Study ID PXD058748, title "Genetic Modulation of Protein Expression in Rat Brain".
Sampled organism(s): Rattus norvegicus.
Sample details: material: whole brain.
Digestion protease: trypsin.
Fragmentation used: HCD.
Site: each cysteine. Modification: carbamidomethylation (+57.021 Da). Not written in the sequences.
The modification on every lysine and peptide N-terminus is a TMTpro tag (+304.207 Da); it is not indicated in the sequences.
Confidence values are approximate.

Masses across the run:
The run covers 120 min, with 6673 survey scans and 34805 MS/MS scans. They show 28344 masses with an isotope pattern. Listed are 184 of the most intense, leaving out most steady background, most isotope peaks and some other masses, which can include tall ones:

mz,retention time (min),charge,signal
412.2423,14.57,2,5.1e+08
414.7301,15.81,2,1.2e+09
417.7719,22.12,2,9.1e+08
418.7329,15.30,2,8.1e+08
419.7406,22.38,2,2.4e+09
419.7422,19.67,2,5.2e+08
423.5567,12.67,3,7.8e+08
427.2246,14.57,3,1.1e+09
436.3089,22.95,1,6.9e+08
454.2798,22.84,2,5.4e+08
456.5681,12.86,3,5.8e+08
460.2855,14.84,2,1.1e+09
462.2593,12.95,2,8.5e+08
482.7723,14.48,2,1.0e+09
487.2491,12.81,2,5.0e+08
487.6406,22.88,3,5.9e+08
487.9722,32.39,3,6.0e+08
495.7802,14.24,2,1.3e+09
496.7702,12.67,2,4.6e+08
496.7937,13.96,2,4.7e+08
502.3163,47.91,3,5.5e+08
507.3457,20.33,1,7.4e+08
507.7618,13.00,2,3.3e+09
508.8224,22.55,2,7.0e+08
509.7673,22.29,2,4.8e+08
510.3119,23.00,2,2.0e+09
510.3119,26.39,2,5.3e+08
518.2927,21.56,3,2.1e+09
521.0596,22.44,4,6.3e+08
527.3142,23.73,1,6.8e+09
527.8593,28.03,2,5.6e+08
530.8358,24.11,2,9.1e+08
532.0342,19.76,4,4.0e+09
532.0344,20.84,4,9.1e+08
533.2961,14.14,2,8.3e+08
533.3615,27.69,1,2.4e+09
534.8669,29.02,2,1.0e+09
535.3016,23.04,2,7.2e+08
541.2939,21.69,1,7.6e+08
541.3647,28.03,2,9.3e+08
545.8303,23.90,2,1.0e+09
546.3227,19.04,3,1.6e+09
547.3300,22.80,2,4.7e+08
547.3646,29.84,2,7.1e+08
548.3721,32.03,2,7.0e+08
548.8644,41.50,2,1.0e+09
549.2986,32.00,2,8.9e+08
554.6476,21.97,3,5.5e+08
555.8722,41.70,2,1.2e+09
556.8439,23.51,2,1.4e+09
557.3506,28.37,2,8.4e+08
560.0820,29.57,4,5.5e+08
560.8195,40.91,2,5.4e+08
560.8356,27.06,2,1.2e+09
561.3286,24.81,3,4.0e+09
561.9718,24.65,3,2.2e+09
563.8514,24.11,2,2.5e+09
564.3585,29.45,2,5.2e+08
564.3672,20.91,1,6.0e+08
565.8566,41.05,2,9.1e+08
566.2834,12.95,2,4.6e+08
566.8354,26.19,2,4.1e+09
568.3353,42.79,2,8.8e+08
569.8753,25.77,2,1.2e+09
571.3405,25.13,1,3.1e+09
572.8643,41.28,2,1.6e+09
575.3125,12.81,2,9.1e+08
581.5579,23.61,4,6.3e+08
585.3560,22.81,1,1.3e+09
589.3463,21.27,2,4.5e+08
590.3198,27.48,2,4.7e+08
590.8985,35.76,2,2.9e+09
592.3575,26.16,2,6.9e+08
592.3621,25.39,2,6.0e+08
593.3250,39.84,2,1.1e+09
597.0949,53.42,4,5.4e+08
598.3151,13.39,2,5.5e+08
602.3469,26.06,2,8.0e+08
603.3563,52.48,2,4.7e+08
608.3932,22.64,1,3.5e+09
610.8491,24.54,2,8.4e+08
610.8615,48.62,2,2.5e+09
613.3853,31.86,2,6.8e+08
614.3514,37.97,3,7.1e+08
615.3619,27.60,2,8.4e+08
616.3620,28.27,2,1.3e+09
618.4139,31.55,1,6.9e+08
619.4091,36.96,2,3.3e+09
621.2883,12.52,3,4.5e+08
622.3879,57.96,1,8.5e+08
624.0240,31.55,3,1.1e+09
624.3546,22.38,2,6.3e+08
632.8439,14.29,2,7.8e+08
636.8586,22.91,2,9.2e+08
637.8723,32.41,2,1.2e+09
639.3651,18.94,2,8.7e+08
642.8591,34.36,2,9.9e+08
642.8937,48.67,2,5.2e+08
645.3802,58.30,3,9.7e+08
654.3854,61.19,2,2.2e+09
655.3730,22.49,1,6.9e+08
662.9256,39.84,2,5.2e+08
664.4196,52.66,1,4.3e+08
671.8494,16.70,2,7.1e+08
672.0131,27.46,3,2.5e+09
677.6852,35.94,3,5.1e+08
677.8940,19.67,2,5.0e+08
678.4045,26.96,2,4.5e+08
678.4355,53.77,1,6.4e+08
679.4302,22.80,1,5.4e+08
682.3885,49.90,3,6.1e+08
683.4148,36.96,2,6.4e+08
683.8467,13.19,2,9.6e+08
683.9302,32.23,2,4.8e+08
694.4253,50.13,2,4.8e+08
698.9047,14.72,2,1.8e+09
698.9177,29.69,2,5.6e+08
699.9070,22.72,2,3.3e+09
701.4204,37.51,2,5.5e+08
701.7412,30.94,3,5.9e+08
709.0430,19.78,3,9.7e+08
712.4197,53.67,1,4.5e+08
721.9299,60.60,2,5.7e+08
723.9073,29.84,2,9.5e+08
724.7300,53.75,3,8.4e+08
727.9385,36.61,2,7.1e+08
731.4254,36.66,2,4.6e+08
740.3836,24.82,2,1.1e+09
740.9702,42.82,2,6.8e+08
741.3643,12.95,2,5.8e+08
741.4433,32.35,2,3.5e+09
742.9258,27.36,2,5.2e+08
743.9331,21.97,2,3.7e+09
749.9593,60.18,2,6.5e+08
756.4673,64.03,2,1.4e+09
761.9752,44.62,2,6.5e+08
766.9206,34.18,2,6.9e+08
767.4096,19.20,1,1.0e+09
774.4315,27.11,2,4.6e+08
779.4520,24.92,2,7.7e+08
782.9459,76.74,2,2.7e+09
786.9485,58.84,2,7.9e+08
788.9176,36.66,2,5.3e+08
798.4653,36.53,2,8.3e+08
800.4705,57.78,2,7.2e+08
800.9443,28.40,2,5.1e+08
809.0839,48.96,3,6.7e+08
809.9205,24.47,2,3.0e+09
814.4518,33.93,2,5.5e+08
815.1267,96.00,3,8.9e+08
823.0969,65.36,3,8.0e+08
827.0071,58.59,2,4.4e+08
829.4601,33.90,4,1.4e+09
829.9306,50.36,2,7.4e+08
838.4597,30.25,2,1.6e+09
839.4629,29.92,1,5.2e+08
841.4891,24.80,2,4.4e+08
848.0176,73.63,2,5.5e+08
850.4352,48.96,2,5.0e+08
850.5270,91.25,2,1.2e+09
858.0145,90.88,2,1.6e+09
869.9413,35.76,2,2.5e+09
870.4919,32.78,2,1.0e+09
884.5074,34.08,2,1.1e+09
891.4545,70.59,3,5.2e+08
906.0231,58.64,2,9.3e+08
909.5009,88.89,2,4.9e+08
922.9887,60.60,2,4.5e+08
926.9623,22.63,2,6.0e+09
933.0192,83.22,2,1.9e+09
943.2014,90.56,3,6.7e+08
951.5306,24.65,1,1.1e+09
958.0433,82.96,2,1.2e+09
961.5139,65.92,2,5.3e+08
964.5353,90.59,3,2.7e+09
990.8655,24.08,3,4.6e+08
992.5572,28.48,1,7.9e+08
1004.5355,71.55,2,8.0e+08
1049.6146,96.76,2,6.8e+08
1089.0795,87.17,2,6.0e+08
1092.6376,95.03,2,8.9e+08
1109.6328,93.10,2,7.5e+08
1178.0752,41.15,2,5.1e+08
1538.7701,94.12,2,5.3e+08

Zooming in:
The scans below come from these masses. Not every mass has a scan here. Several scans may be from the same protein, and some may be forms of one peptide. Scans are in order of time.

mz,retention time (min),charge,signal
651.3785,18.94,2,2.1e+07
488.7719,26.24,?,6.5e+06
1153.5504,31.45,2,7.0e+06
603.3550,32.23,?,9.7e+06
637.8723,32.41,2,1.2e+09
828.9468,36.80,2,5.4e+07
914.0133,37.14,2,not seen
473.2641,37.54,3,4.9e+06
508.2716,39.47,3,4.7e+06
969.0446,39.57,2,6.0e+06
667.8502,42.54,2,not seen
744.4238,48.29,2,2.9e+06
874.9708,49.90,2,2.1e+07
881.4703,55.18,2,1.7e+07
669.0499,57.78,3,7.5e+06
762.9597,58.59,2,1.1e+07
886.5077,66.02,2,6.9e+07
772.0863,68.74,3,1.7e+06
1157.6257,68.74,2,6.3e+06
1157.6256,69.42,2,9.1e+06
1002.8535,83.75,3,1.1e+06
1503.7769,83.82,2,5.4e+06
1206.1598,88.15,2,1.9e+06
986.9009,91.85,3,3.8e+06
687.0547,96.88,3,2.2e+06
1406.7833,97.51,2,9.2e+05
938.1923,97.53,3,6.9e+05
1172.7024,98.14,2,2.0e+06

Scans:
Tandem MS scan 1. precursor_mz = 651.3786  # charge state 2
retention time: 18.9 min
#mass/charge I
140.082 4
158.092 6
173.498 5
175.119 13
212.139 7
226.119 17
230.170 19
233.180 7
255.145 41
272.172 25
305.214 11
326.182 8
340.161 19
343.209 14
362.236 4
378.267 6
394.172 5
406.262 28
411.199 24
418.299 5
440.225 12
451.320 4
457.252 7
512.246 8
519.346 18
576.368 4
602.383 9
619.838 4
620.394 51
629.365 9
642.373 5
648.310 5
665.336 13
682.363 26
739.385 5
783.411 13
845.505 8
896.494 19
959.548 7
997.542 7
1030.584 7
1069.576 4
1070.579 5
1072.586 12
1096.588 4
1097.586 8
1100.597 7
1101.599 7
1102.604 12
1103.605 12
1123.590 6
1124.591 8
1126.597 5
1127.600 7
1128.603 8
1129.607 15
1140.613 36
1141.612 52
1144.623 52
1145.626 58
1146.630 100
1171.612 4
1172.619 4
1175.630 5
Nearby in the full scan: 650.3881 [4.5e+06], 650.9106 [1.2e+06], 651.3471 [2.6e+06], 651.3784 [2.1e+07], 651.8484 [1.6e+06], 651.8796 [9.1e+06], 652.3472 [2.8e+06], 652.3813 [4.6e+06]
Labelled peaks:
175.119 → y(1) +R
272.172 → y(2) +P
343.209 → y(3) +A
457.252 → y(4) +N
682.363 → y(6) +PQ
783.411 → y(7) +T
896.494 → y(8) +I
406.262 → b(1) +T
519.346 → b(2) +I
620.394 → b(3) +T
845.505 → b(5) +PQ
959.548 → b(6) +N
1030.584 → b(7) +A
158.092 → y(1)-17
255.145 → y(2)-17
326.182 → y(3)-17
440.225 → y(4)-17
665.336 → y(6)-17
602.383 → b(3)-18
378.267 → a(1)
642.373 → prec-18^2
340.161 → int(PQN)
411.199 → int(PQNA)
305.214 → intact tag
Assignment: TITPQNAPR
Match probability: 99%

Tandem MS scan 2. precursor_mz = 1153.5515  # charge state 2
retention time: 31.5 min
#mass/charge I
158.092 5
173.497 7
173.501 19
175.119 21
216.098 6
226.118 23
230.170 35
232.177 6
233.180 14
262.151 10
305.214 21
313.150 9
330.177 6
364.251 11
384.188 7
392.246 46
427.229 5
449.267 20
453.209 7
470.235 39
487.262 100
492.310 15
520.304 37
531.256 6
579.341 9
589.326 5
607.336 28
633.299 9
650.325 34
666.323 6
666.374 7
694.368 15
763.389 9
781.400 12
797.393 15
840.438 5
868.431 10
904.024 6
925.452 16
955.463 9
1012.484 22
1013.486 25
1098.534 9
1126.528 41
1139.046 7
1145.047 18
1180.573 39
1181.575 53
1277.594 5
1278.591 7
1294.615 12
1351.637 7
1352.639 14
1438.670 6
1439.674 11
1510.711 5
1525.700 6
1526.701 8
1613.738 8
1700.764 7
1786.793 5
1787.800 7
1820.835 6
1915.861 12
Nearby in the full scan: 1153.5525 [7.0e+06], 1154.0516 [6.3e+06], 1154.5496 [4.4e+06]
Labelled peaks:
175.119 → y(1) +R
262.151 → y(2) +S
487.262 → y(4) +PQ
650.325 → y(5) +Y
797.393 → y(6) +F
925.452 → y(7) +Q
1180.573 → y(10) +PAS
1351.637 → y(12) +GN
1438.670 → y(13) +S
1525.700 → y(14) +S
1786.793 → y(17) +SSS
392.246 → b(1) +S
449.267 → b(2) +G
520.304 → b(3) +A
607.336 → b(4) +S
694.368 → b(5) +S
781.400 → b(6) +S
868.431 → b(7) +S
955.463 → b(8) +S
1012.484 → b(9) +G
1126.528 → b(10) +N
1294.615 → b(12) +PA
158.092 → y(1)-17
470.235 → y(4)-17
633.299 → y(5)-17
589.326 → b(4)-18
763.389 → b(6)-18
1277.594 → b(12)-17
364.251 → a(1)
492.310 → a(3)
579.341 → a(4)
666.374 → a(5)
840.438 → a(7)
1098.534 → a(10)
1145.047 → prec-17^2
216.098 → int(SQ)
226.118 → int(PQ)
313.150 → int(PQS)
384.188 → int(PASQ)
531.256 → int(PASQF)
305.214 → intact tag
1013.486 → b(9) iso1
1181.575 → y(10) iso1
1278.591 → b(12)-17 iso1
1526.701 → y(14) iso1
1787.800 → y(17) iso1
Assignment: SGASSSSSGNPASQFYPQSR
Match probability: 99%

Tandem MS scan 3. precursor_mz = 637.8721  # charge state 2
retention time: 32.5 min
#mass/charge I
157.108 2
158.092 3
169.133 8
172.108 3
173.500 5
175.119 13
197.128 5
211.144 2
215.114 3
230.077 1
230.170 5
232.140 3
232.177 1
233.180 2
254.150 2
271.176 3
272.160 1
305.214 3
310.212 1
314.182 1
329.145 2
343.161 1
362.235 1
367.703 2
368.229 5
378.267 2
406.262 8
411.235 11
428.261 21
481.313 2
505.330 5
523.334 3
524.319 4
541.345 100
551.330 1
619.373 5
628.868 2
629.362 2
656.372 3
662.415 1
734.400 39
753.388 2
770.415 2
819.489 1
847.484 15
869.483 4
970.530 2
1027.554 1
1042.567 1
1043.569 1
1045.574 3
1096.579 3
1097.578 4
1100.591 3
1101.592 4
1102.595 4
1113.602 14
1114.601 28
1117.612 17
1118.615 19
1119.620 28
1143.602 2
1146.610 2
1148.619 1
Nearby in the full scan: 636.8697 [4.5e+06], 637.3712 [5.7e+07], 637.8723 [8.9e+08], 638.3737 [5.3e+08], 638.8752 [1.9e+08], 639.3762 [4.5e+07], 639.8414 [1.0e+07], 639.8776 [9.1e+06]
Labelled peaks:
175.119 → y(1) +R
232.140 → y(2) +G
428.261 → y(4) +VP
541.345 → y(5) +L
271.176 → y(5)^2
734.400 → b(5)
847.484 → b(6) +L
157.108 → y(1)-18
158.092 → y(1)-17
215.114 → y(2)-17
411.235 → y(4)-17
524.319 → y(5)-17
819.489 → a(6)
628.868 → prec-18^2
629.362 → prec-17^2
169.133 → int(VP-28)
197.128 → int(VP)
254.150 → int(VPG)
310.212 → int(LVP)
343.161 → int(EGGV)
305.214 → intact tag
Assignment: SEGGVLVPGR
Match probability: 25%
Lower-ranked matches: SEGGVLPVGR, 5%; anything else, 70%

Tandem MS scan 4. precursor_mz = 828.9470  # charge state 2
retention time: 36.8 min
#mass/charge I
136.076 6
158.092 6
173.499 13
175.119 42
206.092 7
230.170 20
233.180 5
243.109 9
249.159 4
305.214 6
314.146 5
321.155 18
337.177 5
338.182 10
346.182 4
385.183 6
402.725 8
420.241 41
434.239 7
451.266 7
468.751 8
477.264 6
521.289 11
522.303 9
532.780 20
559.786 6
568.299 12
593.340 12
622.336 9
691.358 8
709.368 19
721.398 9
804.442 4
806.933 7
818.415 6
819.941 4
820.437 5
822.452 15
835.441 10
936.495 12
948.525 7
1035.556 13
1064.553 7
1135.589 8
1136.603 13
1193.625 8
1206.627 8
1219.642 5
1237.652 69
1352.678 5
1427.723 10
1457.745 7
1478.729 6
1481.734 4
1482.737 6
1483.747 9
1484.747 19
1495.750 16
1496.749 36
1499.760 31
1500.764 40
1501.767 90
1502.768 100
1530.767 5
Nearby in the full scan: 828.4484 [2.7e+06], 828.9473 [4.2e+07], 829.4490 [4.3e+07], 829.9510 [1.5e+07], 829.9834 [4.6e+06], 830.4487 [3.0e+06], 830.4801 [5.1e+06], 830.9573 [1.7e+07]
Labelled peaks:
175.119 → y(1) +R
338.182 → y(2) +Y
451.266 → y(3) +L
522.303 → y(4) +A
593.340 → y(5) +A
721.398 → y(6) +Q
835.441 → y(7) +N
948.525 → y(8) +L
1035.556 → y(9) +S
1136.603 → y(10) +T
1237.652 → y(11) +T
420.241 → b(1) +D
521.289 → b(2) +T
622.336 → b(3) +T
709.368 → b(4) +S
822.452 → b(5) +L
936.495 → b(6) +N
1064.553 → b(7) +Q
1135.589 → b(8) +A
1206.627 → b(9) +A
158.092 → y(1)-17
321.155 → y(2)-17
434.239 → y(3)-17
818.415 → y(7)-17
1219.642 → y(11)-18
691.358 → b(4)-18
804.442 → b(5)-18
819.941 → prec-18^2
820.437 → prec-17^2
243.109 → int(NQ)
314.146 → int(NQA)
385.183 → int(NQAA)
136.076 → imm(Y)
305.214 → intact tag
Assignment: DTTSLNQAALYR
Match probability: 99%

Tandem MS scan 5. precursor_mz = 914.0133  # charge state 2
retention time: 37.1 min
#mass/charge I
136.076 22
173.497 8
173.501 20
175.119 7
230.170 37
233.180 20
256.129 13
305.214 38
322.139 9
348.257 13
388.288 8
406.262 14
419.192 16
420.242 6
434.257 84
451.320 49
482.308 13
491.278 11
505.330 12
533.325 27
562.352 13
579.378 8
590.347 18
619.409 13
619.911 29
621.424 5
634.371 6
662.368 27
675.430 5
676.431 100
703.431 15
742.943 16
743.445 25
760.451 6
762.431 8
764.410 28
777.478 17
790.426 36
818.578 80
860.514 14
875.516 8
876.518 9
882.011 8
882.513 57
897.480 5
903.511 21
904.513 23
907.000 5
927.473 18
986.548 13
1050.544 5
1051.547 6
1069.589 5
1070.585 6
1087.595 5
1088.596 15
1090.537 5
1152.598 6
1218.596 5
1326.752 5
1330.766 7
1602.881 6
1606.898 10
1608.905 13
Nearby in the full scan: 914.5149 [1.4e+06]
Labelled peaks:
451.320 → y(1) +K
579.378 → y(2) +Q
676.431 → y(3) +P
777.478 → y(4) +T
434.257 → b(1) +E
533.325 → b(2) +V
662.368 → b(3) +E
790.426 → b(4) +Q
903.511 → b(5) +L
1050.544 → b(6) +M[Oxidation]
562.352 → y(2)-17
760.451 → y(4)-17
860.514 → y(5)-64
986.548 → b(6)-64
1087.595 → b(7)-64
406.262 → a(1)
505.330 → a(2)
634.371 → a(3)
762.431 → a(4)
875.516 → a(5)
882.011 → prec-64^2
305.214 → intact tag
904.513 → b(5) iso1
1051.547 → b(6) iso1
Assignment: EVEQLM[Oxidation]TPQK
Match probability: 99%

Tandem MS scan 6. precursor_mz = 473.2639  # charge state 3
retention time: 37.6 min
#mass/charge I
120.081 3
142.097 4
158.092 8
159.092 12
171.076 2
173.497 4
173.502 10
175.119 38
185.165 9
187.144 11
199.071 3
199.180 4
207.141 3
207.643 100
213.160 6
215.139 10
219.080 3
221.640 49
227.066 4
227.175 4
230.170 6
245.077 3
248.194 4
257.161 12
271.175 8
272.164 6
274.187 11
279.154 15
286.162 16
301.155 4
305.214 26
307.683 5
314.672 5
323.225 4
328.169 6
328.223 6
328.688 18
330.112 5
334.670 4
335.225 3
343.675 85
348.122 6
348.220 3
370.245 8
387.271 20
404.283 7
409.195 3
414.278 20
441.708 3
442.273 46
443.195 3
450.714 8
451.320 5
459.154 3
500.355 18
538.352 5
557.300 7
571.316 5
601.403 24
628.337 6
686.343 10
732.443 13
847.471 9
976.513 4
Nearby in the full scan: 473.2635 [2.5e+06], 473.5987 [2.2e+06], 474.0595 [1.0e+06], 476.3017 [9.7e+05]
Labelled peaks:
175.119 → y(1) +R
274.187 → y(2) +V
387.271 → y(3) +L
500.355 → y(4) +L
601.403 → y(5) +T
732.443 → y(6) +M
847.471 → y(7) +D
976.513 → y(8) +E
442.273 → b(1) +H
221.640 → b(1)^2
571.316 → b(2) +E
286.162 → b(2)^2
686.343 → b(3) +D
343.675 → b(3)^2
409.195 → b(4)^2 +M
158.092 → y(1)-17
257.161 → y(2)-17
370.245 → y(3)-17
334.670 → b(3)-18^2
450.714 → b(5)-18^2
414.278 → a(1)
185.165 → int(LV-28)
187.144 → int(TL-28)
199.180 → int(LL-28)
213.160 → int(LV)
215.139 → int(TL)
227.066 → int(ED-18)
227.175 → int(LL)
245.077 → int(ED)
328.223 → int(TLL)
330.112 → int(DMT-18)
348.122 → int(DMT)
305.214 → intact tag
Assignment: HEDMTLLVR
Match probability: 99%

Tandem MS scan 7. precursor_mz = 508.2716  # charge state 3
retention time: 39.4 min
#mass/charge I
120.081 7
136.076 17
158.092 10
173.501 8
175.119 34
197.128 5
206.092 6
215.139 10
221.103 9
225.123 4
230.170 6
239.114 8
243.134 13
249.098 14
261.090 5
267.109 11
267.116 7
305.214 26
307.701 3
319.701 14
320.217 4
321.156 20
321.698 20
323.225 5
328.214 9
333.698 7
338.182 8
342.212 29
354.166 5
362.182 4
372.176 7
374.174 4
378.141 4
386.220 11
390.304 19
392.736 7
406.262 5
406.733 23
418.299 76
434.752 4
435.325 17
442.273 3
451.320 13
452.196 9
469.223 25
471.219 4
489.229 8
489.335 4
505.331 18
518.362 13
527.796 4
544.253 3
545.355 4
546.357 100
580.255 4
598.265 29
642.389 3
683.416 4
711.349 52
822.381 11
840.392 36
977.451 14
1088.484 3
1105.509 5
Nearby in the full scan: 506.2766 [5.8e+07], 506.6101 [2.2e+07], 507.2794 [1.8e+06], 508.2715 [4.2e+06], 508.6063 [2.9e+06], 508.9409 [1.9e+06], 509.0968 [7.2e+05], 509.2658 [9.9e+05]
Labelled peaks:
175.119 → y(1) +R
338.182 → y(2) +Y
469.223 → y(3) +M
598.265 → y(4) +E
711.349 → y(5) +I
840.392 → y(6) +E
977.451 → y(7) +H
489.229 → y(7)^2
1105.509 → y(8) +Q
418.299 → b(1) +L
546.357 → b(2) +Q
683.416 → b(3) +H
342.212 → b(3)^2
406.733 → b(4)^2 +E
527.796 → b(6)^2 +IE
158.092 → y(1)-17
321.156 → y(2)-17
452.196 → y(3)-17
580.255 → y(4)-18
822.381 → y(6)-18
1088.484 → y(8)-17
544.253 → y(8)-18^2
333.698 → b(3)-17^2
390.304 → a(1)
518.362 → a(2)
215.139 → int(EI-28)
225.123 → int(EI-18)
239.114 → int(HE-28)
243.134 → int(EI)
249.098 → int(HE-18)
261.090 → int(EM)
267.109 → int(HE)
354.166 → int(EIE-18)
372.176 → int(EIE)
374.174 → int(IEM)
136.076 → imm(Y)
305.214 → intact tag
Assignment: LQHEIEMYR
Match probability: 99%

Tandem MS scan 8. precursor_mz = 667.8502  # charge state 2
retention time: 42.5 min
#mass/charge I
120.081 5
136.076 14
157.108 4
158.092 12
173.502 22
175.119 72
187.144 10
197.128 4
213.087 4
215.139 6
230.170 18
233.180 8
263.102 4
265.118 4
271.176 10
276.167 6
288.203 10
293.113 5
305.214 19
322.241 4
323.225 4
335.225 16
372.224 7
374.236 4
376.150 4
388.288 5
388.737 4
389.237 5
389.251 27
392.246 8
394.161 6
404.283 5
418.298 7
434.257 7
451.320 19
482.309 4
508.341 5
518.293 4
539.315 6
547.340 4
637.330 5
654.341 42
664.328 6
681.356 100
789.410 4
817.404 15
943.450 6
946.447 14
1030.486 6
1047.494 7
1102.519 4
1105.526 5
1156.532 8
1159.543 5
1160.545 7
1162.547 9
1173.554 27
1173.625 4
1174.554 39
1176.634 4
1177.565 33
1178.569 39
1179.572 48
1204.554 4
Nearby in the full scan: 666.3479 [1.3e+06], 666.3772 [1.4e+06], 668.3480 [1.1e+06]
Labelled peaks:
175.119 → y(1) +R
288.203 → y(2) +L
389.251 → y(3) +T
518.293 → y(4) +E
681.356 → y(5) +Y
943.450 → y(7) +FD
392.246 → b(1) +S
539.315 → b(2) +F
654.341 → b(3) +D
817.404 → b(4) +Y
946.447 → b(5) +E
1047.494 → b(6) +T
157.108 → y(1)-18
158.092 → y(1)-17
271.176 → y(2)-17
372.224 → y(3)-17
664.328 → y(5)-17
789.410 → a(4)
187.144 → int(TL-28)
197.128 → int(TL-18)
215.139 → int(TL)
263.102 → int(FD)
265.118 → int(YE-28)
293.113 → int(YE)
376.150 → int(YET-18)
394.161 → int(YET)
120.081 → imm(F)
136.076 → imm(Y)
305.214 → intact tag
Assignment: SFDYETLR
Match probability: 99%

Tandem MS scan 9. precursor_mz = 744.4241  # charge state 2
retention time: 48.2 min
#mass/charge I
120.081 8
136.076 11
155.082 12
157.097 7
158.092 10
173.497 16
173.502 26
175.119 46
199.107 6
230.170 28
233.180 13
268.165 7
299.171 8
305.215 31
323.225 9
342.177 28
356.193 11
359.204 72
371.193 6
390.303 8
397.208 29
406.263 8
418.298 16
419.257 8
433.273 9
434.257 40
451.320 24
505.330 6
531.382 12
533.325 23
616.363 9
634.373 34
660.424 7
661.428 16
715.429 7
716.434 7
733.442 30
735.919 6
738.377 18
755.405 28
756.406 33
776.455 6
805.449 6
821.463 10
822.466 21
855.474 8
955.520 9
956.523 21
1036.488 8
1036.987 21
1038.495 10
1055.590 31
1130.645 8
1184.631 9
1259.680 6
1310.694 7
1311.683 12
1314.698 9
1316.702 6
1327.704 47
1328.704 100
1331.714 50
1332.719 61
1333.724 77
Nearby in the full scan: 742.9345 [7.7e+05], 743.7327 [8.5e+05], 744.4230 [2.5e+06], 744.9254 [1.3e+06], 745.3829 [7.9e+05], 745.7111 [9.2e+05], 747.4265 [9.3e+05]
Labelled peaks:
175.119 → y(1) +R
359.204 → y(3) +PS
755.405 → y(7)
955.520 → y(9) +TV
434.257 → b(1) +E
533.325 → b(2) +V
634.373 → b(3) +T
733.442 → b(4) +V
158.092 → y(1)-17
342.177 → y(3)-17
738.377 → y(7)-17
616.363 → b(3)-18
715.429 → b(4)-18
406.263 → a(1)
505.330 → a(2)
268.165 → int(PGL)
397.208 → int(PGLE)
305.215 → intact tag
Assignment: EVTVPGLEPSR
Match probability: 99%

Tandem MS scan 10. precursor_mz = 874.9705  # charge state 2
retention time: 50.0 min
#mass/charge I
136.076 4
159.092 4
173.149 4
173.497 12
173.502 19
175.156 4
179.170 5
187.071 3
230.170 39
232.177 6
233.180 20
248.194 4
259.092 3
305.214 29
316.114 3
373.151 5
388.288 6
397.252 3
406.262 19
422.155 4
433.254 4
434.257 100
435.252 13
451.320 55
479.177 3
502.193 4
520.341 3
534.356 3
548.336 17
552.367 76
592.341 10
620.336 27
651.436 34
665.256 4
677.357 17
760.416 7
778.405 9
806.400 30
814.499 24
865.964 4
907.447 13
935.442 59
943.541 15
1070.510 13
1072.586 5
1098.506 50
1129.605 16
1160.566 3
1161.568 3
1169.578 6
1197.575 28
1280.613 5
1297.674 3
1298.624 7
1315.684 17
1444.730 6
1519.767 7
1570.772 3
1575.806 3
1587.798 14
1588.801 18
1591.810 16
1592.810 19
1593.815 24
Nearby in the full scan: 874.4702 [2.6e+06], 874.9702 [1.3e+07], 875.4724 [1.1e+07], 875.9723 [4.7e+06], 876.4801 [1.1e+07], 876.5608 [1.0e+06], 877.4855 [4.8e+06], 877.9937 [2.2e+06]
Labelled peaks:
451.320 → y(1) +K
552.367 → y(2) +T
651.436 → y(3) +V
814.499 → y(4) +Y
943.541 → y(5) +E
1072.586 → y(6) +E
1129.605 → y(7) +G
1315.684 → y(8) +W
434.257 → b(1) +E
620.336 → b(2) +W
677.357 → b(3) +G
806.400 → b(4) +E
935.442 → b(5) +E
1098.506 → b(6) +Y
1197.575 → b(7) +V
1298.624 → b(8) +T
534.356 → y(2)-18
1297.674 → y(8)-18
1280.613 → b(8)-18
406.262 → a(1)
592.341 → a(2)
778.405 → a(4)
907.447 → a(5)
1070.510 → a(6)
1169.578 → a(7)
865.964 → prec-18^2
187.071 → int(GE)
259.092 → int(EE)
316.114 → int(GEE)
373.151 → int(WGE)
422.155 → int(EEY)
479.177 → int(GEEY)
502.193 → int(WGEE)
136.076 → imm(Y)
159.092 → imm(W)
305.214 → intact tag
Assignment: EWGEEYVTK
Match probability: 99%

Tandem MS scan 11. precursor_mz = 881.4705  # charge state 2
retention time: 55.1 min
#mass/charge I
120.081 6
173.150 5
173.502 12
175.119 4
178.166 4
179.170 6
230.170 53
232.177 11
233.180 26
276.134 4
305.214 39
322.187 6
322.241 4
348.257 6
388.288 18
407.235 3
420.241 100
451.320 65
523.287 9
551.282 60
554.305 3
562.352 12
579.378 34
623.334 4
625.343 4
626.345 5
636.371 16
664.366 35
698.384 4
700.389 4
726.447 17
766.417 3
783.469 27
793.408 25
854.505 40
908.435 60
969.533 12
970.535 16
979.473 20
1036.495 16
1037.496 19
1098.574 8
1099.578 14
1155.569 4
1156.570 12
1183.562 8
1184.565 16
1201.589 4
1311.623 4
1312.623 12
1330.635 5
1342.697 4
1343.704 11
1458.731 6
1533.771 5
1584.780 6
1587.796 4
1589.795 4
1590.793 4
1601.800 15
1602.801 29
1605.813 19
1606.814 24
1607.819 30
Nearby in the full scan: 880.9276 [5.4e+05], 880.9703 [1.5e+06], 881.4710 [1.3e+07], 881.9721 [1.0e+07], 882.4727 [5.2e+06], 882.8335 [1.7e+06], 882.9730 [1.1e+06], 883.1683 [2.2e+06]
Labelled peaks:
451.320 → y(1) +K
579.378 → y(2) +Q
726.447 → y(3) +F
783.469 → y(4) +G
854.505 → y(5) +A
969.533 → y(6) +D
1098.574 → y(7) +E
1342.697 → y(9) +MI
420.241 → b(1) +D
551.282 → b(2) +M
664.366 → b(3) +I
793.408 → b(4) +E
908.435 → b(5) +D
979.473 → b(6) +A
1036.495 → b(7) +G
1183.562 → b(8) +F
1311.623 → b(9) +Q
562.352 → y(2)-17
523.287 → a(2)
636.371 → a(3)
1155.569 → a(8)
276.134 → int(FQ)
120.081 → imm(F)
305.214 → intact tag
1037.496 → b(7) iso1
Assignment: DMIEDAGFQK
Match probability: 99%

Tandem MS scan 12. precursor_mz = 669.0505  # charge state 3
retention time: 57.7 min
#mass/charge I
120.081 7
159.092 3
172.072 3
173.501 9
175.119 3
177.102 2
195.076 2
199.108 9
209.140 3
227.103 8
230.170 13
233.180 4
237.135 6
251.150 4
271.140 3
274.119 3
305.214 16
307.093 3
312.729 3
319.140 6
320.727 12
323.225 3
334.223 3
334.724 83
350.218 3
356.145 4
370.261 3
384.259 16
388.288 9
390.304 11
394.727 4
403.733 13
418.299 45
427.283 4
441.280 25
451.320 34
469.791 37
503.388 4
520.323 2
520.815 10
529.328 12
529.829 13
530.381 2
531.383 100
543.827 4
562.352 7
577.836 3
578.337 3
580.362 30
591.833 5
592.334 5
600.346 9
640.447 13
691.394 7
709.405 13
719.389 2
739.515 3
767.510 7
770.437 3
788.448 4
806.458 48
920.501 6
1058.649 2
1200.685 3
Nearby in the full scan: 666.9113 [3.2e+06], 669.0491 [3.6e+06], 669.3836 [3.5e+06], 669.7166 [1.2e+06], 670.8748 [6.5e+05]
Labelled peaks:
451.320 → y(1) +K
580.362 → y(2) +E
709.405 → y(3) +E
806.458 → y(4) +P
403.733 → y(4)^2
920.501 → y(5) +N
418.299 → b(1) +I
531.383 → b(2) +L
334.724 → b(3)^2 +H
767.510 → b(4) +V
384.259 → b(4)^2
441.280 → b(5)^2 +N
469.791 → b(6)^2 +G
600.346 → b(8)^2 +FN
562.352 → y(2)-18
691.394 → y(3)-18
788.448 → y(4)-18
394.727 → y(4)-18^2
591.833 → b(8)-17^2
390.304 → a(1)
503.388 → a(2)
640.447 → a(3)
739.515 → a(4)
172.072 → int(NG)
199.108 → int(PE-28)
209.140 → int(HV-28)
227.103 → int(PE)
237.135 → int(HV)
251.150 → int(LH)
271.140 → int(VNG)
319.140 → int(NGF)
350.218 → int(LHV)
356.145 → int(PEE)
120.081 → imm(F)
305.214 → intact tag
592.334 → b(8)-17^2 iso1
Assignment: ILHVNGFNPEEK
Match probability: 99%

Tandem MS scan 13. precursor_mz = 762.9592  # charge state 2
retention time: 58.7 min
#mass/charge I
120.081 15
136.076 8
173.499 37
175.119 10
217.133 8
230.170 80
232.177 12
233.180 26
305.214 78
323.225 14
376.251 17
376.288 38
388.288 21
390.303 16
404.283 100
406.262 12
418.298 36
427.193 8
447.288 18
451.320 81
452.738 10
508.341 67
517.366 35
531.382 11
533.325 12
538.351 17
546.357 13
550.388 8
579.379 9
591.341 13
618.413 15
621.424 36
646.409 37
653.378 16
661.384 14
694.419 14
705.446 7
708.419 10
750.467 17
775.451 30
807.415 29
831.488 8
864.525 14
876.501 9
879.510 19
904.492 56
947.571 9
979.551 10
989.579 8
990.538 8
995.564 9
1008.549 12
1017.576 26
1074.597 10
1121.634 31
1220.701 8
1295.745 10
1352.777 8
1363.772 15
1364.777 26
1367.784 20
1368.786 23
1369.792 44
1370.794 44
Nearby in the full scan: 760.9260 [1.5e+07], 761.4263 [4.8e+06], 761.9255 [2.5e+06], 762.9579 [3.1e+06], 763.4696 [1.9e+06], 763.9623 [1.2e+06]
Labelled peaks:
451.320 → y(1) +K
508.341 → y(2) +G
621.424 → y(3) +L
750.467 → y(4) +E
879.510 → y(5) +E
1008.549 → y(6) +E
1121.634 → y(7) +L
404.283 → b(1) +V
517.366 → b(2) +L
646.409 → b(3) +E
775.451 → b(4) +E
904.492 → b(5) +E
1017.576 → b(6) +L
1074.597 → b(7) +G
990.538 → y(6)-18
376.288 → a(1)
618.413 → a(3)
876.501 → a(5)
989.579 → a(6)
305.214 → intact tag
Assignment: VLEEELGK
Match probability: 99%

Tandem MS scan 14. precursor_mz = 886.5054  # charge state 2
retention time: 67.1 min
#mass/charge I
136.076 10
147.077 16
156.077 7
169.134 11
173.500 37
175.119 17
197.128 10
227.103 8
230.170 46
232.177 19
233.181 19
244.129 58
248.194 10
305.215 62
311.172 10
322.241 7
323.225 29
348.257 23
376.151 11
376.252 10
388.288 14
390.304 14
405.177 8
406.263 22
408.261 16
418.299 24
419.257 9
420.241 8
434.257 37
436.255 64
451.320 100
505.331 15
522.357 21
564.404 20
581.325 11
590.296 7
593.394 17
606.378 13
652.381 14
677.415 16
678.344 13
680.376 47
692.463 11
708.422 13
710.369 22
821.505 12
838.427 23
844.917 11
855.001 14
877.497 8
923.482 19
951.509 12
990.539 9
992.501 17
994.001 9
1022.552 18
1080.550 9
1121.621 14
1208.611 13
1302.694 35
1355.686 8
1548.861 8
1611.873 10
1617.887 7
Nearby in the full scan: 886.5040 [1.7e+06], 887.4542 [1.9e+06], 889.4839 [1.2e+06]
Labelled peaks:
451.320 → y(1) +K
564.404 → y(2) +L
692.463 → y(3) +Q
821.505 → y(4) +E
434.257 → b(1) +E
581.325 → b(2) +F
710.369 → b(3) +E
838.427 → b(4) +Q
951.509 → b(5) +I
1080.550 → b(6) +E
1208.611 → b(7) +Q
406.263 → a(1)
877.497 → prec-18^2
405.177 → int(FEQ)
305.215 → intact tag
Assignment: EFEQIEQLK
Match probability: 99%

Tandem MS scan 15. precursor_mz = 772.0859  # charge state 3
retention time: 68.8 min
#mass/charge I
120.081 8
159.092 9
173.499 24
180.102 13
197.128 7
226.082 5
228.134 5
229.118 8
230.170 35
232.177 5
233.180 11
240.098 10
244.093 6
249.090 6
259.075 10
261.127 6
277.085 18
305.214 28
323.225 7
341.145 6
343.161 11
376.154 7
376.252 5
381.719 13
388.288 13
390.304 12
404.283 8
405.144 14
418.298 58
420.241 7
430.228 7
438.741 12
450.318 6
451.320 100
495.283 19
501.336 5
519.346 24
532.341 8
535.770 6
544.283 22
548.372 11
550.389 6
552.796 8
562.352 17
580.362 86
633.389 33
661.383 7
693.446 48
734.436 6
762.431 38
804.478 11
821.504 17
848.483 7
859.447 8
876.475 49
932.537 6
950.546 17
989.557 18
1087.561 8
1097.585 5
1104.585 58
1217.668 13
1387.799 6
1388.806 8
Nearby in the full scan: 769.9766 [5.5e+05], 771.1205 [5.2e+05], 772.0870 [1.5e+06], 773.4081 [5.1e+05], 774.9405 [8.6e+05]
Labelled peaks:
451.320 → y(1) +K
580.362 → y(2) +E
693.446 → y(3) +L
821.504 → y(4) +Q
950.546 → y(5) +E
1097.585 → y(6) +M[Oxidation]
418.298 → b(1) +L
519.346 → b(2) +T
633.389 → b(3) +N
762.431 → b(4) +E
876.475 → b(5) +N
989.557 → b(6) +L
1104.585 → b(7) +D
1217.668 → b(8) +L
562.352 → y(2)-18
804.478 → y(4)-17
932.537 → y(5)-18
501.336 → b(2)-18
859.447 → b(5)-17
1087.561 → b(7)-17
390.304 → a(1)
734.436 → a(4)
848.483 → a(5)
226.082 → int(NE-18)
228.134 → int(NL)
229.118 → int(LD)
244.093 → int(NE)
249.090 → int(M[Oxidation]E-28)
259.075 → int(M[Oxidation]E-18)
261.127 → int(LM[Oxidation])
277.085 → int(M[Oxidation]E)
343.161 → int(NLD)
376.154 → int(DLM[Oxidation])
405.144 → int(M[Oxidation]EQ)
305.214 → intact tag
Assignment: LTNENLDLM[Oxidation]EQLEK
Match probability: 99%

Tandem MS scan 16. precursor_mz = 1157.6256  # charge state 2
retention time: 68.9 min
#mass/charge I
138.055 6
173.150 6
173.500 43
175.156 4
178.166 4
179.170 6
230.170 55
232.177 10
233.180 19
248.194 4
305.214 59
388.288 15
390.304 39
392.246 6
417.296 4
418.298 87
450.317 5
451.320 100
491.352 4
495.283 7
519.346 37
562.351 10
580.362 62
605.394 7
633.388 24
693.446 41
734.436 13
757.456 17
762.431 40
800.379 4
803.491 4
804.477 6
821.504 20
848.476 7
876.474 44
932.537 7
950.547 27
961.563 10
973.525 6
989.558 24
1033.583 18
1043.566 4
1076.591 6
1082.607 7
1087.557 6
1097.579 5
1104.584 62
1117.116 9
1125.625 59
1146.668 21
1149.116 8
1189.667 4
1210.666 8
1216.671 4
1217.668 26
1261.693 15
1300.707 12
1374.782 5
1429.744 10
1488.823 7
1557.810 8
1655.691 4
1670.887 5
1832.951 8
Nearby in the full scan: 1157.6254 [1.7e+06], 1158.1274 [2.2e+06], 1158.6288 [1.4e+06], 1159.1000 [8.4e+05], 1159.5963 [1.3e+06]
Same neutral mass as scan 15, at another charge and at about the same time. The peaks in common include scan 15's b(7), b(8), y(1), y(2), y(3), y(4), y(5) and y(6).
Labelled peaks:
451.320 → y(1) +K
580.362 → y(2) +E
693.446 → y(3) +L
821.504 → y(4) +Q
950.547 → y(5) +E
1097.579 → y(6) +M[Oxidation]
1210.666 → y(7) +L
418.298 → b(1) +L
519.346 → b(2) +T
633.388 → b(3) +N
762.431 → b(4) +E
876.474 → b(5) +N
989.558 → b(6) +L
1104.584 → b(7) +D
1217.668 → b(8) +L
562.351 → y(2)-18
803.491 → y(4)-18
804.477 → y(4)-17
932.537 → y(5)-18
1033.583 → y(6)-64
1146.668 → y(7)-64
1261.693 → y(8)-64
1374.782 → y(9)-64
1488.823 → y(10)-64
1832.951 → y(13)-64
1087.557 → b(7)-17
1300.707 → b(9)-64
1429.744 → b(10)-64
1557.810 → b(11)-64
1670.887 → b(12)-64
390.304 → a(1)
491.352 → a(2)
605.394 → a(3)
734.436 → a(4)
848.476 → a(5)
961.563 → a(6)
1076.591 → a(7)
1189.667 → a(8)
1125.625 → prec-64^2
1149.116 → prec-17^2
305.214 → intact tag
Assignment: LTNENLDLM[Oxidation]EQLEK
Match probability: 99%

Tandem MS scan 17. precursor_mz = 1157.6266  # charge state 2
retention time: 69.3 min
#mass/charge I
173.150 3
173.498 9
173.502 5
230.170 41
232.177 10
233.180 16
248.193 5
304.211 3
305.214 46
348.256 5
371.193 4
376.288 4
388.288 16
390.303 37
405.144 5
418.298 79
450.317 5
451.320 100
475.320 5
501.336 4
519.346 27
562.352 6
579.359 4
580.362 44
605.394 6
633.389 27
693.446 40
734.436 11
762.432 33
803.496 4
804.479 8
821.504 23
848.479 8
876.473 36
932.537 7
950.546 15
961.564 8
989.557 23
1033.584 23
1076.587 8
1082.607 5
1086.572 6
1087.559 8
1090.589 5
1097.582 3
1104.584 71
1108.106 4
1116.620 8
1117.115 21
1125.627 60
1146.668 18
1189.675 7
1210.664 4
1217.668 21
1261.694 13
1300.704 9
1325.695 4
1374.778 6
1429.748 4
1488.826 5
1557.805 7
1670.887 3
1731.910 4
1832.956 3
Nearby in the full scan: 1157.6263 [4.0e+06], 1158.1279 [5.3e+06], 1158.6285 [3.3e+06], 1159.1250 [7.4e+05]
The same precursor as scan 16 and at about the same time. The peaks in common include scan 16's b(8), y(1), y(2), y(3), y(4), y(5), y(6) and y(7).
Labelled peaks:
451.320 → y(1) +K
580.362 → y(2) +E
693.446 → y(3) +L
821.504 → y(4) +Q
950.546 → y(5) +E
1097.582 → y(6) +M[Oxidation]
1210.664 → y(7) +L
1325.695 → y(8) +D
418.298 → b(1) +L
519.346 → b(2) +T
633.389 → b(3) +N
762.432 → b(4) +E
876.473 → b(5) +N
989.557 → b(6) +L
1104.584 → b(7) +D
1217.668 → b(8) +L
562.352 → y(2)-18
803.496 → y(4)-18
804.479 → y(4)-17
932.537 → y(5)-18
1033.584 → y(6)-64
1146.668 → y(7)-64
1261.694 → y(8)-64
1374.778 → y(9)-64
1488.826 → y(10)-64
1731.910 → y(12)-64
1832.956 → y(13)-64
501.336 → b(2)-18
1086.572 → b(7)-18
1087.559 → b(7)-17
1300.704 → b(9)-64
1429.748 → b(10)-64
1557.805 → b(11)-64
1670.887 → b(12)-64
390.303 → a(1)
605.394 → a(3)
734.436 → a(4)
848.479 → a(5)
961.564 → a(6)
1076.587 → a(7)
1189.675 → a(8)
1125.627 → prec-64^2
371.193 → int(EQL)
405.144 → int(M[Oxidation]EQ)
305.214 → intact tag
Assignment: LTNENLDLM[Oxidation]EQLEK
Match probability: 99%

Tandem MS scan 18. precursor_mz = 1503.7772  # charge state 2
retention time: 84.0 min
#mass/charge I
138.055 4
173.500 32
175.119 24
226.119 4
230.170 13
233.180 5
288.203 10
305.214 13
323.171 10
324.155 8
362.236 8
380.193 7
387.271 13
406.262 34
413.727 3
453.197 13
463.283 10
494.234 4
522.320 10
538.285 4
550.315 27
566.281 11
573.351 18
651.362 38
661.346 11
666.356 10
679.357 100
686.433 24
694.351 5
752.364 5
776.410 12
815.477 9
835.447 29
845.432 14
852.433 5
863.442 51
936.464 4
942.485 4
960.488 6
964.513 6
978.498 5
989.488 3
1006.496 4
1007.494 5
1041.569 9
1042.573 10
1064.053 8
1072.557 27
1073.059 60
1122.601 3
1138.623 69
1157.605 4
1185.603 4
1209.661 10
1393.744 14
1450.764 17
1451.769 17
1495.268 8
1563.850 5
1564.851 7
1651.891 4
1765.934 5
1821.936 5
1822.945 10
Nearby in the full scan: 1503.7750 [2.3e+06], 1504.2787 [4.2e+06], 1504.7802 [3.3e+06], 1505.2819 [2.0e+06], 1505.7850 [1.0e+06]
Labelled peaks:
175.119 → y(1) +R
288.203 → y(2) +L
387.271 → y(3) +V
573.351 → y(4) +W
686.433 → y(5) +I
815.477 → y(6) +E
1041.569 → y(8) +PE
1138.623 → y(9) +P
1209.661 → y(10) +A
1393.744 → y(12) +PS
1450.764 → y(13) +G
1563.850 → y(14) +L
1821.936 → y(18)
1072.557 → y(21)^2 +PPQ
406.262 → b(1) +T
463.283 → b(2) +G
550.315 → b(3) +S
679.357 → b(4) +E
776.410 → b(5) +P
863.442 → b(6) +S
960.488 → b(7) +P
1185.603 → b(9) +PQ
1064.053 → y(21)-17^2
661.346 → b(4)-18
845.432 → b(6)-18
942.485 → b(7)-18
522.320 → a(3)
651.362 → a(4)
835.447 → a(6)
1157.605 → a(9)
1495.268 → prec-17^2
226.119 → int(PQ)
323.171 → int(PPQ)
324.155 → int(PPE)
380.193 → int(PPQG)
453.197 → int(PPEE)
494.234 → int(PPQGGG)
566.281 → int(PPEEI)
752.364 → int(PPEEIW)
305.214 → intact tag
1042.573 → y(8) iso1
1073.059 → y(21)^2 iso1
1451.769 → y(13) iso1
1564.851 → y(14) iso1
1822.945 → y(18) iso1
Assignment: TGSEPSPPQGGGSLGPSAPPEEIWVLR
Match probability: 99%

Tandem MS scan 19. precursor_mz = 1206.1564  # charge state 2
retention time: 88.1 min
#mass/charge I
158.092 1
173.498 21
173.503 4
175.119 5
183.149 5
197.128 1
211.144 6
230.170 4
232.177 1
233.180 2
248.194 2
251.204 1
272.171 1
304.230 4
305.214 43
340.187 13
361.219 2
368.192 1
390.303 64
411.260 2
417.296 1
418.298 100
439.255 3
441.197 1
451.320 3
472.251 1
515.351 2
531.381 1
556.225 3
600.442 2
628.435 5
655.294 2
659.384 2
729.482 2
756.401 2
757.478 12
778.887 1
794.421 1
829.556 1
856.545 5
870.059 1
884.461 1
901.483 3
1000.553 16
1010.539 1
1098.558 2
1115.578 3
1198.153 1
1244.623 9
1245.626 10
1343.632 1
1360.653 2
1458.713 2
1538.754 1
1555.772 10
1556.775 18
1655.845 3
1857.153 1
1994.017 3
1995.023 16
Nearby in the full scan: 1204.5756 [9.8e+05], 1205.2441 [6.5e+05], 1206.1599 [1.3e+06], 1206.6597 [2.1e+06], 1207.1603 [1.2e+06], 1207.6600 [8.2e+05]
Labelled peaks:
175.119 → y(1) +R
361.219 → y(3) +SV
659.384 → y(6) +GLQ
901.483 → y(9) +GAN
1000.553 → y(10) +V
1115.578 → y(11) +D
1244.623 → y(12) +E
1458.713 → y(14) +VD
1555.772 → y(15) +P
1994.017 → y(19)
418.298 → b(1) +I
515.351 → b(2) +P
628.435 → b(3) +L
757.478 → b(4) +E
856.545 → b(5) +V
158.092 → y(1)-17
472.251 → y(4)-17
756.401 → y(7)-17
884.461 → y(9)-17
1098.558 → y(11)-17
1538.754 → y(15)-17
390.303 → a(1)
600.442 → a(3)
729.482 → a(4)
183.149 → int(PL-28)
197.128 → int(VP)
211.144 → int(PL)
340.187 → int(PLE)
439.255 → int(PLEV)
441.197 → int(PVDE)
556.225 → int(PVDED)
655.294 → int(PVDEDV)
305.214 → intact tag
1245.626 → y(12) iso1
1556.775 → y(15) iso1
Assignment: IPLEVPVDEDVGANGLQSVR
Match probability: 99%

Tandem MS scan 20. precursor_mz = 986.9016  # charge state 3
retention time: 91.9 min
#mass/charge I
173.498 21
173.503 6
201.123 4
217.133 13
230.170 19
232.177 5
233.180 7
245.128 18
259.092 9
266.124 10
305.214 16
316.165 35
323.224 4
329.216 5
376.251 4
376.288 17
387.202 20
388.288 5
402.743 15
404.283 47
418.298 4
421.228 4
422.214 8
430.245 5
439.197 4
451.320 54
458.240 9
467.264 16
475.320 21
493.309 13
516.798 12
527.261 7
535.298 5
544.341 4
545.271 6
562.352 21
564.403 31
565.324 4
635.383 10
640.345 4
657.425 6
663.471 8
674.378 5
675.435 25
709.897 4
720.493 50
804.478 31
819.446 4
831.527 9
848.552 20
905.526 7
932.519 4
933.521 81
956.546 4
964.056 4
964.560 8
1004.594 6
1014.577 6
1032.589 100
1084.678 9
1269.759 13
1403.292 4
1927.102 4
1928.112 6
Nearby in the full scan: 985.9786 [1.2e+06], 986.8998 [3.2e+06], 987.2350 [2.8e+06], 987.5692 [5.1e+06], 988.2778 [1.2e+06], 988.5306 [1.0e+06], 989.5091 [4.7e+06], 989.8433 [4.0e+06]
Labelled peaks:
451.320 → y(1) +K
564.403 → y(2) +L
663.471 → y(3) +V
720.493 → y(4) +G
848.552 → y(5) +Q
493.309 → y(6)^2 +H
1084.678 → y(7) +V
1269.759 → y(9) +GQ
635.383 → y(9)^2
1927.102 → y(16)
964.056 → y(16)^2
404.283 → b(1) +V
475.320 → b(2) +A
562.352 → b(3) +S
675.435 → b(4) +L
804.478 → b(5) +E
933.521 → b(6) +E
1032.589 → b(7) +V
831.527 → y(5)-17
1004.594 → y(17)-18^2
544.341 → b(3)-18
657.425 → b(4)-18
1014.577 → b(7)-18
376.288 → a(1)
905.526 → a(6)
201.123 → int(SL)
217.133 → int(PF-28)
245.128 → int(PF)
259.092 → int(EE)
266.124 → int(HQ)
316.165 → int(PFA)
387.202 → int(PFAA)
422.214 → int(GQVH)
458.240 → int(PFAAA)
545.271 → int(PFAAAS)
305.214 → intact tag
964.560 → y(16)^2 iso1
1928.112 → y(16) iso1
Assignment: VASLEEVPFAAASIGQVHQGVLK
Match probability: 99%

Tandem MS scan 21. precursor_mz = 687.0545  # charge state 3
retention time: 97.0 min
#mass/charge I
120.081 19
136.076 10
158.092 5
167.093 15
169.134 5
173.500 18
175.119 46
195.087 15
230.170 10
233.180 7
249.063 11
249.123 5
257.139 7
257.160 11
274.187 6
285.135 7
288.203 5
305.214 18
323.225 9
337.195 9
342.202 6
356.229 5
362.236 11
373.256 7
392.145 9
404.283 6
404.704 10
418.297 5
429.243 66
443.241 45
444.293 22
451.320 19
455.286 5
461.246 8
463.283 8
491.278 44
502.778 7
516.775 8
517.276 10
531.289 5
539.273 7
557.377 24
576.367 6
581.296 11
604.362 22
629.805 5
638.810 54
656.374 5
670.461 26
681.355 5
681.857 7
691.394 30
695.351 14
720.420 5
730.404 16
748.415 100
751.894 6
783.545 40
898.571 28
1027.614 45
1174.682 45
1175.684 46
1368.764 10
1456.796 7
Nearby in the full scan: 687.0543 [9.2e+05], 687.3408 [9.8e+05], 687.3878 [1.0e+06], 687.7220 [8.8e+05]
Labelled peaks:
175.119 → y(1) +R
274.187 → y(2) +V
373.256 → y(3) +V
444.293 → y(4) +A
557.377 → y(5) +L
670.461 → y(6) +L
783.545 → y(7) +L
898.571 → y(8) +D
1027.614 → y(9) +E
1174.682 → y(10) +F
656.374 → y(11)^2 +H
1368.764 → y(12) +G
362.236 → b(1) +G
491.278 → b(2) +E
604.362 → b(3) +L
691.394 → b(4) +S
748.415 → b(5) +G
443.241 → b(6)^2 +H
516.775 → b(7)^2 +F
581.296 → b(8)^2 +E
638.810 → b(9)^2 +D
695.351 → b(10)^2 +L
751.894 → b(11)^2 +L
158.092 → y(1)-17
257.160 → y(2)-17
356.229 → y(3)-17
730.404 → b(5)-18
629.805 → b(9)-18^2
463.283 → a(2)
576.367 → a(3)
720.420 → a(5)
167.093 → int(GH-28)
195.087 → int(GH)
257.139 → int(HF-28)
285.135 → int(HF)
342.202 → int(DLL)
392.145 → int(FED)
455.286 → int(DLLL)
120.081 → imm(F)
305.214 → intact tag
517.276 → b(7)^2 iso1
1175.684 → y(10) iso1
Assignment: GELSGHFEDLLLAVVR
Match probability: 99%

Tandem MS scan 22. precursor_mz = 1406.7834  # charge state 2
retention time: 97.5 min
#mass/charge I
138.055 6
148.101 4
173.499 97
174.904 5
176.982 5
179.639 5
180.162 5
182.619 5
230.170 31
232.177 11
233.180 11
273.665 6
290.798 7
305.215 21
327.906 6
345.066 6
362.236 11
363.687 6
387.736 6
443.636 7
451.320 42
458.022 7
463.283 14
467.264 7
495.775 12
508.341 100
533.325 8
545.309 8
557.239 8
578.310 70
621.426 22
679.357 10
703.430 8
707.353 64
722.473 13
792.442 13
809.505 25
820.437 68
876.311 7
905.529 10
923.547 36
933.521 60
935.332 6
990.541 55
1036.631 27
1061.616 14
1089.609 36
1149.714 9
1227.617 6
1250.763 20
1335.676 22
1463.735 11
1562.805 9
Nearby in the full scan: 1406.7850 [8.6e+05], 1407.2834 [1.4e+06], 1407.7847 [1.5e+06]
Labelled peaks:
451.320 → y(1) +K
508.341 → y(2) +G
621.426 → y(3) +L
722.473 → y(4) +T
809.505 → y(5) +S
923.547 → y(6) +N
1036.631 → y(7) +I
1149.714 → y(8) +I
1250.763 → y(9) +T
362.236 → b(1) +G
463.283 → b(2) +T
578.310 → b(3) +D
707.353 → b(4) +E
820.437 → b(5) +L
933.521 → b(6) +L
990.541 → b(7) +G
1089.609 → b(8) +V
1335.676 → b(10) +MD
1463.735 → b(11) +Q
1562.805 → b(12) +V
905.529 → y(6)-18
679.357 → a(4)
792.442 → a(5)
1061.616 → a(8)
305.215 → intact tag
Assignment: GTDELLGVMDQVTIINSTLGK
Match probability: 99%

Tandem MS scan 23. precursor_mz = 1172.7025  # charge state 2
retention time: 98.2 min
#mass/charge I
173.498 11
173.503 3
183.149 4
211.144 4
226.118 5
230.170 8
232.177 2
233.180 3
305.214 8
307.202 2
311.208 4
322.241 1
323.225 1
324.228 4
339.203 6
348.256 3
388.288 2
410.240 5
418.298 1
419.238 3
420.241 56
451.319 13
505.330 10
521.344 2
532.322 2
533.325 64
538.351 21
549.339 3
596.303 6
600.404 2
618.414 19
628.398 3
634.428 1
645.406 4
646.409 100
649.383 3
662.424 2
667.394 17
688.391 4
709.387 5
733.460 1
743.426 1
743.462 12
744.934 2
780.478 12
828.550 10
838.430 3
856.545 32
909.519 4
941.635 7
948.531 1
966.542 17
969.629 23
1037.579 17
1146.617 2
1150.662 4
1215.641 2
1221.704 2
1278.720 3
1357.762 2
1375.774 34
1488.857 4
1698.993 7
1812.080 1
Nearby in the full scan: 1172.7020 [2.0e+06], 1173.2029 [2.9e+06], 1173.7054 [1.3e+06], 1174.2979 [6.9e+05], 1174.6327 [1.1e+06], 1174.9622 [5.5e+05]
Labelled peaks:
451.319 → y(1) +K
538.351 → y(2) +S
667.394 → y(3) +E
780.478 → y(4) +I
909.519 → y(5) +E
966.542 → y(6) +G
1037.579 → y(7) +A
1150.662 → y(8) +I
1221.704 → y(9) +A
1278.720 → y(10) +G
1375.774 → y(11) +P
688.391 → y(11)^2
1488.857 → y(12) +L
744.934 → y(12)^2
1698.993 → y(14) +PL
1812.080 → y(15) +L
420.241 → b(1) +D
533.325 → b(2) +L
646.409 → b(3) +L
743.462 → b(4) +P
856.545 → b(5) +L
969.629 → b(6) +L
649.383 → y(3)-18
948.531 → y(6)-18
1357.762 → y(11)-18
628.398 → b(3)-18
505.330 → a(2)
618.414 → a(3)
828.550 → a(5)
941.635 → a(6)
183.149 → int(LP-28)
211.144 → int(LP)
226.118 → int(PGA)
324.228 → int(LLP)
339.203 → int(LPGA)
410.240 → int(PGAIA)
549.339 → int(PLLPGA)
305.214 → intact tag
Assignment: DLLPLLPGAIAGEIESK
Match probability: 99%

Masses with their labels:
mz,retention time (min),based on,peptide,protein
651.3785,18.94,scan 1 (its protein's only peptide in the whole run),TITPQNAPR,Mitochondrial fission regulator (Q7TP73) (rests on one peptide)
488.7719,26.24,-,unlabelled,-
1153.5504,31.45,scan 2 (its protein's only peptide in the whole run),SGASSSSSGNPASQFYPQSR,Kif3b (rests on one peptide)
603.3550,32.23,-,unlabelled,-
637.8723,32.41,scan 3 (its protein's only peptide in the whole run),SEGGVLVPGR (only a guess),"Aspg, if the peptide is right (rests on one peptide)"
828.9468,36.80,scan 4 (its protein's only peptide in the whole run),DTTSLNQAALYR,Hsd17b4 (rests on one peptide)
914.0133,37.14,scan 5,EVEQLM[Oxidation]TPQK,Faah
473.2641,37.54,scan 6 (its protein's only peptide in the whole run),HEDMTLLVR,Tab1 (rests on one peptide)
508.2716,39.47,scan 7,LQHEIEMYR,Faah
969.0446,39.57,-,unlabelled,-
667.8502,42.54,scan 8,SFDYETLR,Pcdh8
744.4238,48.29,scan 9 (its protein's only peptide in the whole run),EVTVPGLEPSR,Tnxb (rests on one peptide)
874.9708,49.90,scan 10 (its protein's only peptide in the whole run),EWGEEYVTK,Arhgef33 (rests on one peptide)
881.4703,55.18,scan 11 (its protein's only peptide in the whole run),DMIEDAGFQK,Coq5 (rests on one peptide)
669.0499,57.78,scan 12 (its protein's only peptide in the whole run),ILHVNGFNPEEK,Gnal (rests on one peptide)
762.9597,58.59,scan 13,VLEEELGK,Coq8b
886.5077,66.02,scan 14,EFEQIEQLK,Emb
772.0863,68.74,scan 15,LTNENLDLM[Oxidation]EQLEK,Myo5a
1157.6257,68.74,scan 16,LTNENLDLM[Oxidation]EQLEK,Myo5a
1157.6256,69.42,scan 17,LTNENLDLM[Oxidation]EQLEK,Myo5a
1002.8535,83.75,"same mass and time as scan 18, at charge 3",TGSEPSPPQGGGSLGPSAPPEEIWVLR,Caskin1
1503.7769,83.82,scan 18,TGSEPSPPQGGGSLGPSAPPEEIWVLR,Caskin1
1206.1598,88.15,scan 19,IPLEVPVDEDVGANGLQSVR,Pcdh8
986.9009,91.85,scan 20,VASLEEVPFAAASIGQVHQGVLK,Coq8b
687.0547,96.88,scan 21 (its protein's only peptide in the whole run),GELSGHFEDLLLAVVR,Anxa3 (rests on one peptide)
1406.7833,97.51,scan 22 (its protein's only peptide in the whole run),GTDELLGVMDQVTIINSTLGK,Gcat (rests on one peptide)
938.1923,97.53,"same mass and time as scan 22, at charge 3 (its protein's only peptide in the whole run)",GTDELLGVMDQVTIINSTLGK,Gcat (rests on one peptide)
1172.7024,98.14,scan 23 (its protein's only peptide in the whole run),DLLPLLPGAIAGEIESK,Itgb8 (rests on one peptide)

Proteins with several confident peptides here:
- Scans 5 and 7: 2 peptides of Fatty-acid amide hydrolase 1 (Faah, P97612). These scans cover residues 447-455 and 567-576 of its 579 residues.
- Scans 8 and 19: 2 peptides of Protocadherin-8 (Pcdh8, D3ZE55). These scans cover residues 154-173 and 566-573 of its 1069 residues.
- Scans 13 and 20: 2 peptides of Atypical kinase COQ8B, mitochondrial (Coq8b, Q6AY19). These scans cover residues 190-197 and 203-225 of its 528 residues.